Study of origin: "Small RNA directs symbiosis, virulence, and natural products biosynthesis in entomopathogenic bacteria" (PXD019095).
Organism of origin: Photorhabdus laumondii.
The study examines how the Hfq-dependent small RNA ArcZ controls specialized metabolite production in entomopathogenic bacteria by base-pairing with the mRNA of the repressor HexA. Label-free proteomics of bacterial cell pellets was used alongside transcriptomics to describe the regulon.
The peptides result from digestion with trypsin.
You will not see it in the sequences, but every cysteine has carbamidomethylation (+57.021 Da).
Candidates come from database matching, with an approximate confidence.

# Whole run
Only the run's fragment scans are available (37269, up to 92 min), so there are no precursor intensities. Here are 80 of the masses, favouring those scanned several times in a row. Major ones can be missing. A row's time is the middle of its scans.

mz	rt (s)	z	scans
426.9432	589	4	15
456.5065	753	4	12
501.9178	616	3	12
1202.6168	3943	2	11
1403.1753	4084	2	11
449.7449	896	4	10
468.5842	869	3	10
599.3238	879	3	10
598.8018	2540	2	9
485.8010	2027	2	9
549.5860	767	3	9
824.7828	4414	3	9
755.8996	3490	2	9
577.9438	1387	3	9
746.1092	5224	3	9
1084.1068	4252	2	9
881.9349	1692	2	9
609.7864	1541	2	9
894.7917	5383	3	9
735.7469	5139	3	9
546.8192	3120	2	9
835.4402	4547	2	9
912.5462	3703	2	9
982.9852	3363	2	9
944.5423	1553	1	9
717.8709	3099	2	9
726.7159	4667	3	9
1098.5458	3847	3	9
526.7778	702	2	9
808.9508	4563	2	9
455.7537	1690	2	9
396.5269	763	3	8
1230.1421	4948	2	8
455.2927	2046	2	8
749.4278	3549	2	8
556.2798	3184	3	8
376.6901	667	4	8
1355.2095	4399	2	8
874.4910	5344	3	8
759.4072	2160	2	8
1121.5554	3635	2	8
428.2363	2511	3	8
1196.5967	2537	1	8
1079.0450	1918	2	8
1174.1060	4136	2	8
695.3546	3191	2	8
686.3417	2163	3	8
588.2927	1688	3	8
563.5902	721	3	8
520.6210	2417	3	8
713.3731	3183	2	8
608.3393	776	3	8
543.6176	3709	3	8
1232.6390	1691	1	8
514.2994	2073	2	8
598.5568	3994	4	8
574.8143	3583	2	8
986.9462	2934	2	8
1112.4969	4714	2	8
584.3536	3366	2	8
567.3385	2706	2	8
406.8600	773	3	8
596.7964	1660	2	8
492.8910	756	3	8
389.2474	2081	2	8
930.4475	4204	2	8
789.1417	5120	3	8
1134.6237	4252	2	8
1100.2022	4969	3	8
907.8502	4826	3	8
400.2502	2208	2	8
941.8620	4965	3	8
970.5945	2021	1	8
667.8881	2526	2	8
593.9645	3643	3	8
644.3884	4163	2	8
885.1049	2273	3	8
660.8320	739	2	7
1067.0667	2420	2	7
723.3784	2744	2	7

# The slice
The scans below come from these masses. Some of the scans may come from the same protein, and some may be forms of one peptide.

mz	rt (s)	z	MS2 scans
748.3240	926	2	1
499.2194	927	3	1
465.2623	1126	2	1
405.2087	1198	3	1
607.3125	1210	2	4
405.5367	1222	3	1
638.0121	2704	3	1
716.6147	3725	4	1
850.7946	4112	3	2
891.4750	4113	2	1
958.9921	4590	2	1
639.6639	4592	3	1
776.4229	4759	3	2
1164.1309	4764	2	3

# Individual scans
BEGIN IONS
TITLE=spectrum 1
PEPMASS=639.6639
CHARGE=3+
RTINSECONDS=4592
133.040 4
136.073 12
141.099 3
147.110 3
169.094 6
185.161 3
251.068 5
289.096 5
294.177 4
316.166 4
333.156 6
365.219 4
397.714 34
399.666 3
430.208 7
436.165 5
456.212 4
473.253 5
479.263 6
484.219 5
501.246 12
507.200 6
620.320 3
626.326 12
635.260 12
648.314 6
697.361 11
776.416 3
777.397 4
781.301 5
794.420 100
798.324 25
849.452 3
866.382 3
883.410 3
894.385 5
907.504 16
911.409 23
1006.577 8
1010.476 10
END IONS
Top candidate: AGCFAQYLVIPAFNAFK
Match confidence: 99%
Also possible: none found
Assignments: immonium C(cam) at 133.040; internal-PA-CO at 141.099; internal-PA at 169.094; b3 at 289.096; y2 at 294.177; internal-PAF at 316.166; internal-AFN at 333.156; y3 at 365.219; y7++ at 397.714; internal-PAFN at 430.208; b4 at 436.165; y4 at 479.263; internal-PAFNA at 501.246; b5 at 507.200; y5 at 626.326; b6 at 635.260; internal-PAFNAF at 648.314; y6 at 697.361; y7-NH3 at 777.397; b7-NH3 at 781.301; y7 at 794.420; b7 at 798.324; a8 at 883.410; b8-NH3 at 894.385; y8 at 907.504; b8 at 911.409; y9 at 1006.577; b9 at 1010.476

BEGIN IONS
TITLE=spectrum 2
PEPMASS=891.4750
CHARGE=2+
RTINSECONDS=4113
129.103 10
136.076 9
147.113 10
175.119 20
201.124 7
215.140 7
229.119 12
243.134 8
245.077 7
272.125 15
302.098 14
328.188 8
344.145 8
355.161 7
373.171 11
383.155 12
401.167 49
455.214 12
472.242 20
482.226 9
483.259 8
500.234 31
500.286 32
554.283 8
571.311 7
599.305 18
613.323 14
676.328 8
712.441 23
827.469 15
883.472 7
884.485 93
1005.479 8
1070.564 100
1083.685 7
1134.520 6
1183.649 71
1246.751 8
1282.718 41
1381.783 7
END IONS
Top candidate: VGDEVVLWGDVLPVER
Match confidence: 99%
Also possible: none found
Assignments: a2 at 129.103; y1 at 175.119; internal-EV-CO at 201.124; internal-EV at 229.119; internal-DE at 245.077; b3 at 272.125; internal-GDE at 302.098; internal-EVV at 328.188; internal-DEV at 344.145; a4 at 373.171; b4-H2O at 383.155; b4 at 401.167; a5 at 472.242; b5-H2O at 482.226; y4-NH3 at 483.259; b5 at 500.234; y4 at 500.286; a6 at 571.311; b6 at 599.305; y6 at 712.441; y7 at 827.469; y8 at 884.485; y9 at 1070.564; y10 at 1183.649; y12 at 1381.783

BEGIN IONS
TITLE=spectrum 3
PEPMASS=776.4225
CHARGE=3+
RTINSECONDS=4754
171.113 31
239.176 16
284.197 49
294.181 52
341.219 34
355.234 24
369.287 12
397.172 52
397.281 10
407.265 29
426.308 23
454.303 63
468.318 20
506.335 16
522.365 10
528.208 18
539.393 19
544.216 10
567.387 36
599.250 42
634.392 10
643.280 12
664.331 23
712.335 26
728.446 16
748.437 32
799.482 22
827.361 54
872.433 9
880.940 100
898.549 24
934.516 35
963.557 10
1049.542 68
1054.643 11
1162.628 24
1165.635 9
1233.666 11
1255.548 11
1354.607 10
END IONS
Top candidate: VALLGIPPSDMAIDWNQVIFK
Match confidence: 99%
Also possible: none found
Assignments: b2 at 171.113; b3 at 284.197; y2 at 294.181; internal-QVI at 341.219; internal-ALLG at 355.234; a4 at 369.287; internal-PPSD at 397.172; b4 at 397.281; y3 at 407.265; a5 at 426.308; b5 at 454.303; y4 at 506.335; internal-PPSDM at 528.208; a6 at 539.393; internal-DWNQ at 544.216; b6 at 567.387; internal-PPSDMA at 599.250; y5 at 634.392; y6 at 748.437; y15-NH3++ at 872.433; y15++ at 880.940; y7 at 934.516; b10 at 963.557; y8 at 1049.542; y9 at 1162.628; b12 at 1165.635; y10 at 1233.666

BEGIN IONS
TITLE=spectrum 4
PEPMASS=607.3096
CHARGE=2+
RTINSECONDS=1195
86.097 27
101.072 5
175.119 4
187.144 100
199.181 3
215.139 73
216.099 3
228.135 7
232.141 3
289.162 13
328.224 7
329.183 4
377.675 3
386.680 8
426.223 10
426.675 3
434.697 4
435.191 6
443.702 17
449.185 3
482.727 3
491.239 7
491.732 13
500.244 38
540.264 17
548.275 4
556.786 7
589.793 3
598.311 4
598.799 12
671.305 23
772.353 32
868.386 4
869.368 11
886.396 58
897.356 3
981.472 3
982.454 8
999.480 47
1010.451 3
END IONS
Top candidate: TLLNTMNHGGR
Match confidence: 99%
Also possible: none found
Assignments: immonium L/I at 86.097; y1 at 175.119; a2 at 187.144; b2 at 215.139; internal-NT at 216.099; internal-LN at 228.135; y2 at 232.141; y3 at 289.162; b3 at 328.224; internal-LNT at 329.183; y7-H2O++ at 377.675; y7++ at 386.680; y4 at 426.223; y8-H2O++ at 434.697; y8-NH3++ at 435.191; y8++ at 443.702; y9-H2O++ at 491.239; y9++ at 500.244; y5 at 540.264; y10-NH3++ at 548.275; y10++ at 556.786; precursor-H2O++ at 598.311; precursor-NH3++ at 598.799; y6 at 671.305; y7 at 772.353; y8-H2O at 868.386; y8-NH3 at 869.368; y8 at 886.396; y9-H2O at 981.472; y9 at 999.480

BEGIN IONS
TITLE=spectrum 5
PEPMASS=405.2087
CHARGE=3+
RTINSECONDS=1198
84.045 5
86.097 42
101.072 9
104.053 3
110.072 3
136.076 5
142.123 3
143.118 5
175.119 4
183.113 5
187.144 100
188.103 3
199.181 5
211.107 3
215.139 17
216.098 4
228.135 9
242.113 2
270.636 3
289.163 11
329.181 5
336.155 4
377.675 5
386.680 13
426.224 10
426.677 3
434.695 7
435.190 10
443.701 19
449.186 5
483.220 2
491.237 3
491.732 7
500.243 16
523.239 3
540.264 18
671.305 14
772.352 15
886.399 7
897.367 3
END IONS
The same neutral mass as scan 4, in a different charge state and at about the same time. Shared peaks include scan 4's y4, y5, y6, y7, y7++, y8, y8++ and y9++.
Top candidate: TLLNTMNHGGR
Match confidence: 99%
Also possible: none found
Assignments: immonium L/I at 86.097; immonium M at 104.053; immonium H at 110.072; y1 at 175.119; a2 at 187.144; internal-NT-CO at 188.103; b2 at 215.139; internal-NT at 216.098; internal-LN at 228.135; y5++ at 270.636; y3 at 289.163; internal-LNT at 329.181; y6++ at 336.155; y7-H2O++ at 377.675; y7++ at 386.680; y4 at 426.224; y8-H2O++ at 434.695; y8-NH3++ at 435.190; y8++ at 443.701; y9-H2O++ at 491.237; y9++ at 500.243; y5-NH3 at 523.239; y5 at 540.264; y6 at 671.305; y7 at 772.352; y8 at 886.399

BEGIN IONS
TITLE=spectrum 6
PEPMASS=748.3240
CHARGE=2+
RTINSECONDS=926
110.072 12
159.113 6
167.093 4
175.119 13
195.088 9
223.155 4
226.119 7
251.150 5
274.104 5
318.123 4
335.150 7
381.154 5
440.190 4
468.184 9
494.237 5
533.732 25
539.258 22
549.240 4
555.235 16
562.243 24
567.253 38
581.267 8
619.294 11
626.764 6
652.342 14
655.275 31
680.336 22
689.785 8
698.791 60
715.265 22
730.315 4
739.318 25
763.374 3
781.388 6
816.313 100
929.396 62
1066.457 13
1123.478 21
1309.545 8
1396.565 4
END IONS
Top candidate: VSGEGHITCGYCR
Match confidence: 99%
Also possible: none found
Assignments: immonium H at 110.072; a2 at 159.113; internal-GH-CO at 167.093; y1 at 175.119; internal-GH at 195.088; internal-HI-CO at 223.155; b3-H2O at 226.119; internal-HI at 251.150; internal-SGE at 274.104; y2-NH3 at 318.123; y2 at 335.150; internal-GEGH at 381.154; y8++ at 533.732; a6 at 539.258; b6-H2O at 549.240; y4 at 555.235; y9++ at 562.243; b6 at 567.253; y10++ at 626.764; a7 at 652.342; y11++ at 655.275; b7 at 680.336; y12-H2O++ at 689.785; y12++ at 698.791; y5 at 715.265; precursor-H2O++ at 739.318; b8-H2O at 763.374; b8 at 781.388; y6 at 816.313; y7 at 929.396; y8 at 1066.457; y9 at 1123.478; y11 at 1309.545; y12 at 1396.565

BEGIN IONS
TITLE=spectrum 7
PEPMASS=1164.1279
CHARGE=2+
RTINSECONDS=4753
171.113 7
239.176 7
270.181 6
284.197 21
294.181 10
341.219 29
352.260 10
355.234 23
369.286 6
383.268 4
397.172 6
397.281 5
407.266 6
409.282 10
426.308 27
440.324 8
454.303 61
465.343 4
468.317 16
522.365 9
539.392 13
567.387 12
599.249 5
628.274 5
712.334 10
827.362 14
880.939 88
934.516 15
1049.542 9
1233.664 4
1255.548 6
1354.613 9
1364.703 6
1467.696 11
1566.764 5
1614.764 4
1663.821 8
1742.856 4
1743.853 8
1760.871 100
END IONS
The same neutral mass as scan 3, in a different charge state and at about the same time. The peaks in common include scan 3's b5, b6, y2, y3, y7, y8, y10 and y15++.
Top candidate: VALLGIPPSDMAIDWNQVIFK
Match confidence: 99%
Also possible: none found
Assignments: b2 at 171.113; b3 at 284.197; y2 at 294.181; internal-QVI at 341.219; internal-ALLG at 355.234; a4 at 369.286; internal-PPSD at 397.172; b4 at 397.281; y3 at 407.266; a5 at 426.308; b5 at 454.303; a6 at 539.392; b6 at 567.387; internal-PPSDMA at 599.249; y15++ at 880.939; y7 at 934.516; y8 at 1049.542; y10 at 1233.664; y11 at 1364.703; y13 at 1566.764; y14 at 1663.821; y15-H2O at 1742.856; y15-NH3 at 1743.853; y15 at 1760.871

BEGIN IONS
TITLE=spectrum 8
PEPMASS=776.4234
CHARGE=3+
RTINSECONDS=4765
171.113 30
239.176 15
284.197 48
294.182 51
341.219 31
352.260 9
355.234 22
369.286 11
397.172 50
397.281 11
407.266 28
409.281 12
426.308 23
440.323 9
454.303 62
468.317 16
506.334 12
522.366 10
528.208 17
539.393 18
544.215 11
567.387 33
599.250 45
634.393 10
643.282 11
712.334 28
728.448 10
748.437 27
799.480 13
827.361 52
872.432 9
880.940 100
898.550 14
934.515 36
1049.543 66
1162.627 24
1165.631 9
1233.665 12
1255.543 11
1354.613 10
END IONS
The same precursor as scan 3 and at about the same time. Recurring here: that scan's y4, y5, y6, y7, y8, y9, y10 and y15++.
Top candidate: VALLGIPPSDMAIDWNQVIFK
Match confidence: 99%
Also possible: none found
Assignments: b2 at 171.113; b3 at 284.197; y2 at 294.182; internal-QVI at 341.219; internal-ALLG at 355.234; a4 at 369.286; internal-PPSD at 397.172; b4 at 397.281; y3 at 407.266; a5 at 426.308; b5 at 454.303; y4 at 506.334; internal-PPSDM at 528.208; a6 at 539.393; internal-DWNQ at 544.215; b6 at 567.387; internal-PPSDMA at 599.250; y5 at 634.393; y6 at 748.437; y15-NH3++ at 872.432; y15++ at 880.940; y7 at 934.515; y8 at 1049.543; y9 at 1162.627; b12 at 1165.631; y10 at 1233.665

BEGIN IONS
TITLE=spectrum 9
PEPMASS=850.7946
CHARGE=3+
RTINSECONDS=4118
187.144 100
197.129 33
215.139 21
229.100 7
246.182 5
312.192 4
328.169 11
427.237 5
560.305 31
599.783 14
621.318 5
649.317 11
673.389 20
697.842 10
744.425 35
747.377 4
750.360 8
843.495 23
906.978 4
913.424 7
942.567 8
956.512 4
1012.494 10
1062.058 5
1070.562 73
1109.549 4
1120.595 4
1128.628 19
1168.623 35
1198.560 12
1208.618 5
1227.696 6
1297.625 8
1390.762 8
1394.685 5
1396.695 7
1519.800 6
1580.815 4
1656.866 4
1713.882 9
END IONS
Top candidate: TIPVPMVVGHEYVGEVVAIGQEVK
Match confidence: 99%
Also possible: none found
Assignments: a2 at 187.144; b2-H2O at 197.129; b2 at 215.139; internal-PM at 229.100; y2 at 246.182; b3 at 312.192; internal-VPM at 328.169; internal-VPMV at 427.237; y5 at 560.305; internal-PMVVGH at 621.318; y6 at 673.389; y7 at 744.425; y8 at 843.495; y17++ at 906.978; y9 at 942.567; y18++ at 956.512; y20++ at 1070.562; y11 at 1128.628; y22++ at 1168.623; y12 at 1227.696; y13 at 1390.762; y14 at 1519.800; y15 at 1656.866; y16 at 1713.882

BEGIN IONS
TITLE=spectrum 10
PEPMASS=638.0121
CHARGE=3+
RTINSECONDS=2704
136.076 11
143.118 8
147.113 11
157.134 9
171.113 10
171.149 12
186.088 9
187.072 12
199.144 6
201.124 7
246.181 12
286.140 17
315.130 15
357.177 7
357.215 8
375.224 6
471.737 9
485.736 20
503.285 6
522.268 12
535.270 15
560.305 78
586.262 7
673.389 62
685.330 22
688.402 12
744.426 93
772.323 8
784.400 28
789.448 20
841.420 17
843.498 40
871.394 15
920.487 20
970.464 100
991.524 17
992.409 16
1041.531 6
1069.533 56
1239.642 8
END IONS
Relative to scan 9, the neutral mass is about 638.35 Da lighter. Recurring here: that scan's y2, y5, y6, y7 and y8.
Top candidate: VVGHEYVGEVVAIGQEVK
Match confidence: 99%
Also possible: none found
Assignments: immonium Y at 136.076; internal-VA-CO at 143.118; y1 at 147.113; internal-VA at 171.113; a2 at 171.149; internal-GQ at 186.088; internal-GE at 187.072; b2 at 199.144; y2 at 246.181; internal-VGE at 286.140; internal-GQE at 315.130; internal-QEV at 357.177; y3-H2O at 357.215; y3 at 375.224; b9++ at 485.736; y4 at 503.285; b5 at 522.268; b10++ at 535.270; y5 at 560.305; y6 at 673.389; b6 at 685.330; y7 at 744.426; b7 at 784.400; b8 at 841.420; y8 at 843.498; b9 at 970.464; a10 at 1041.531; b10 at 1069.533; b12 at 1239.642

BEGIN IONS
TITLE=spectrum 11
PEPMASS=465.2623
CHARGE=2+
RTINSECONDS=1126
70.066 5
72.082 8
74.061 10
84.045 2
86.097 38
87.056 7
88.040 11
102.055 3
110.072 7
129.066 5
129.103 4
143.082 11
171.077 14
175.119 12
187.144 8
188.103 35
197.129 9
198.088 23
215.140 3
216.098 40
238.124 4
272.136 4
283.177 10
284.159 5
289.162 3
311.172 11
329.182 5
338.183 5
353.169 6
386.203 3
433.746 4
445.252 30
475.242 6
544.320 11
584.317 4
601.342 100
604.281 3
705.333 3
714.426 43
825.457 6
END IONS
Top candidate: NTIGVGVNR
Match confidence: 99%
Also possible: none found
Assignments: immonium V at 72.082; immonium T at 74.061; immonium L/I at 86.097; a1 at 87.056; y1 at 175.119; internal-TI-CO at 187.144; a2 at 188.103; internal-TI-H2O at 197.129; b2-H2O at 198.088; internal-TI at 215.140; b2 at 216.098; y2-NH3 at 272.136; y2 at 289.162; b3-H2O at 311.172; b3 at 329.182; b4 at 386.203; y4 at 445.252; y5 at 544.320; y6-NH3 at 584.317; y6 at 601.342; y7 at 714.426

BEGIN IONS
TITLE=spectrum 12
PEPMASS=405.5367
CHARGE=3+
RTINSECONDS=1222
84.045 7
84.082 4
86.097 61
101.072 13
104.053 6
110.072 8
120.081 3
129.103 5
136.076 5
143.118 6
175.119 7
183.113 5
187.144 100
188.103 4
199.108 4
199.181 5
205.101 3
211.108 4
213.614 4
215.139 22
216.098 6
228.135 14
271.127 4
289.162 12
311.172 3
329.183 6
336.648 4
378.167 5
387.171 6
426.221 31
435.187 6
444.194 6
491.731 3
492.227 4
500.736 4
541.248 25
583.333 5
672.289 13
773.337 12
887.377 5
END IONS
Compared with scan 4, the neutral mass is about 0.98 Da heavier. Recurring here: scan 4's b2, y1, y3 and y4. Shifted by that mass, divided by the ion's charge: scan 4's y5 to 541.248, y6 to 672.289, y7 to 773.337, y7++ to 387.171, y8 to 887.377.
Top candidate: TLLNTMN(deam)HGGR
Match confidence: 99%
Also possible: none found
Assignments: immonium L/I at 86.097; immonium M at 104.053; immonium H at 110.072; y1 at 175.119; a2 at 187.144; internal-NT-CO at 188.103; y4-NH3++ at 205.101; y4++ at 213.614; b2 at 215.139; internal-NT at 216.098; internal-LN at 228.135; y5++ at 271.127; y3 at 289.162; internal-LNT-H2O at 311.172; internal-LNT at 329.183; y6++ at 336.648; y7-H2O++ at 378.167; y7++ at 387.171; y4 at 426.221; y8-H2O++ at 435.187; y8++ at 444.194; y9-H2O++ at 491.731; y9-H2O++ M+1 at 492.227; y9++ at 500.736; y5 at 541.248; y6 at 672.289; y7 at 773.337; y8 at 887.377

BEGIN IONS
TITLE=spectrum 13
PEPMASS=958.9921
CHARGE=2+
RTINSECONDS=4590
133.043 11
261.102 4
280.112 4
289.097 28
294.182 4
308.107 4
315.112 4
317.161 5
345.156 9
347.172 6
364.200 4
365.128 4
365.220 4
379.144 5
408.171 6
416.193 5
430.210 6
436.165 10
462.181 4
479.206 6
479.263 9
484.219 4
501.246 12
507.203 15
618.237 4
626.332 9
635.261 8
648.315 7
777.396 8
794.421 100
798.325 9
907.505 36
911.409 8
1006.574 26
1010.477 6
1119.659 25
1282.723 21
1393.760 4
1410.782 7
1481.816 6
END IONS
Same neutral mass as scan 1, in a different charge state and at about the same time. The peaks in common include scan 1's b9, y2, y3, y4, y5, y7, y8 and y9.
Top candidate: AGCFAQYLVIPAFNAFK
Match confidence: 99%
Also possible: none found
Assignments: immonium C(cam) at 133.043; a3 at 261.102; internal-CF-CO at 280.112; b3 at 289.097; y2 at 294.182; internal-CF at 308.107; internal-FAQ at 347.172; internal-GCF at 365.128; y3 at 365.220; internal-CFA at 379.144; a4 at 408.171; internal-PAFN at 430.210; b4 at 436.165; a5 at 479.206; y4 at 479.263; internal-PAFNA at 501.246; b5 at 507.203; b6-NH3 at 618.237; y5 at 626.332; b6 at 635.261; internal-PAFNAF at 648.315; y7-NH3 at 777.396; y7 at 794.421; b7 at 798.325; y8 at 907.505; b8 at 911.409; y9 at 1006.574; b9 at 1010.477; y10 at 1119.659; y11 at 1282.723; y12-NH3 at 1393.760; y12 at 1410.782; y13 at 1481.816

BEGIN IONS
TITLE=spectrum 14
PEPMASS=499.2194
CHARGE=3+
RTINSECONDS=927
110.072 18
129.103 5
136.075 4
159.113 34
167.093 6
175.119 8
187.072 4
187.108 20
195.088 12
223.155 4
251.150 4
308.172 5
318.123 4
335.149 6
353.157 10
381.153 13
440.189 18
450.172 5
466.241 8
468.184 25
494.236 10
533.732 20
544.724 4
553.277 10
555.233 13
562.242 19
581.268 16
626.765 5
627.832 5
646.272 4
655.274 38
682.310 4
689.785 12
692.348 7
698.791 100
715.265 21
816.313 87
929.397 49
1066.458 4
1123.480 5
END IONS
The same neutral mass as scan 6, in a different charge state and at about the same time. Recurring here: that scan's y7, y8, y8++, y9, y9++, y10++, y11++ and y12++.
Top candidate: VSGEGHITCGYCR
Match confidence: 99%
Also possible: none found
Assignments: immonium H at 110.072; immonium Y at 136.075; a2 at 159.113; internal-GH-CO at 167.093; y1 at 175.119; internal-GE at 187.072; b2 at 187.108; internal-GH at 195.088; internal-HI-CO at 223.155; internal-HI at 251.150; internal-GHI at 308.172; y2-NH3 at 318.123; y2 at 335.149; internal-GEGH at 381.153; y8++ at 533.732; y4 at 555.233; y9++ at 562.242; y10++ at 626.765; y11-H2O++ at 646.272; y11++ at 655.274; y12-H2O++ at 689.785; y12++ at 698.791; y5 at 715.265; y6 at 816.313; y7 at 929.397; y8 at 1066.458; y9 at 1123.480

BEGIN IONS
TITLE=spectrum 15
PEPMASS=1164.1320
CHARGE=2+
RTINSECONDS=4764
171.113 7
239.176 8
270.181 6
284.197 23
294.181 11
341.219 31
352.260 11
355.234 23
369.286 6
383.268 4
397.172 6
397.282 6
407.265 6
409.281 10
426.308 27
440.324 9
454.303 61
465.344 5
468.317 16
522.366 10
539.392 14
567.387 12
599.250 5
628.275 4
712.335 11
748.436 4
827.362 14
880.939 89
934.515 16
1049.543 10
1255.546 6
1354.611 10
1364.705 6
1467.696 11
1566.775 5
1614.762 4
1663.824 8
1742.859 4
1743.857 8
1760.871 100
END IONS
The same neutral mass as scan 8, in a different charge state and at about the same time. Shared peaks include that scan's b5, b6, y2, y3, y6, y7, y8 and y15++.
Top candidate: VALLGIPPSDMAIDWNQVIFK
Match confidence: 99%
Also possible: none found
Assignments: b2 at 171.113; b3 at 284.197; y2 at 294.181; internal-QVI at 341.219; internal-ALLG at 355.234; a4 at 369.286; internal-PPSD at 397.172; b4 at 397.282; y3 at 407.265; a5 at 426.308; b5 at 454.303; a6 at 539.392; b6 at 567.387; internal-PPSDMA at 599.250; y6 at 748.436; y15++ at 880.939; y7 at 934.515; y8 at 1049.543; y11 at 1364.705; y13 at 1566.775; y14 at 1663.824; y15-H2O at 1742.859; y15-NH3 at 1743.857; y15 at 1760.871

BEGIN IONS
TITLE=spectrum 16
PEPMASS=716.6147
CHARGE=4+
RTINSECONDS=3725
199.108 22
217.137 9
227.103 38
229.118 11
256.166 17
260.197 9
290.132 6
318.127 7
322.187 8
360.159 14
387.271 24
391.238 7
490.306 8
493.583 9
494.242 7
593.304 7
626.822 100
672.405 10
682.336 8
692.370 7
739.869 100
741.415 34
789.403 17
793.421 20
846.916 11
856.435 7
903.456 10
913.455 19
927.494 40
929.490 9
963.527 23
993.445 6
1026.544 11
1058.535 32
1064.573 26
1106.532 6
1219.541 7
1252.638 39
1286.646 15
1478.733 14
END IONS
Top candidate: LKAEEGIWMIDVPEPELGHNDVMIK
Match confidence: 99%
Also possible: none found
Assignments: internal-PE-CO at 199.108; internal-PE at 227.103; internal-ID at 229.118; y2 at 260.197; internal-WM-CO at 290.132; internal-WM at 318.127; internal-MID at 360.159; y3 at 391.238; y4 at 490.306; y13+++ at 493.583; y11++ at 626.822; y12-H2O++ at 682.336; y13++ at 739.869; b7 at 741.415; y14++ at 789.403; y15++ at 846.916; y7 at 856.435; y16++ at 903.456; y8 at 913.455; b8 at 927.494; y9 at 1026.544; b9 at 1058.535; y11 at 1252.638; b11 at 1286.646; y13 at 1478.733

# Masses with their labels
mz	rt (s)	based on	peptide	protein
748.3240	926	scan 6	VSGEGHITCGYCR	tdh
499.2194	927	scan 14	VSGEGHITCGYCR	tdh
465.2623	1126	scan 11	NTIGVGVNR	tdh
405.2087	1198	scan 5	TLLNTMNHGGR	tdh
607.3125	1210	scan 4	TLLNTMNHGGR	tdh
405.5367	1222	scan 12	TLLNTMN(deam)HGGR	tdh
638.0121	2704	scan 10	VVGHEYVGEVVAIGQEVK	tdh
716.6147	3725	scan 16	LKAEEGIWMIDVPEPELGHNDVMIK	tdh
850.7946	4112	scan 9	TIPVPMVVGHEYVGEVVAIGQEVK	tdh
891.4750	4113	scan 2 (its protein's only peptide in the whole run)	VGDEVVLWGDVLPVER	alr (rests on one peptide)
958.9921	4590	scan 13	AGCFAQYLVIPAFNAFK	tdh
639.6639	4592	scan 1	AGCFAQYLVIPAFNAFK	tdh
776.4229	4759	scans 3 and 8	VALLGIPPSDMAIDWNQVIFK	tdh
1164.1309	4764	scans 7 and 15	VALLGIPPSDMAIDWNQVIFK	tdh

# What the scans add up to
- Scans 1, 3, 4, 5, 6, 7, 8, 9, 10, 11, 12, 13, 14, 15 and 16: 8 peptides of L-threonine 3-dehydrogenase (tdh, Q7MY48). These scans cover residues 7-31, 54-77, 85-97, 109-134 and 248-279 of its 341 residues.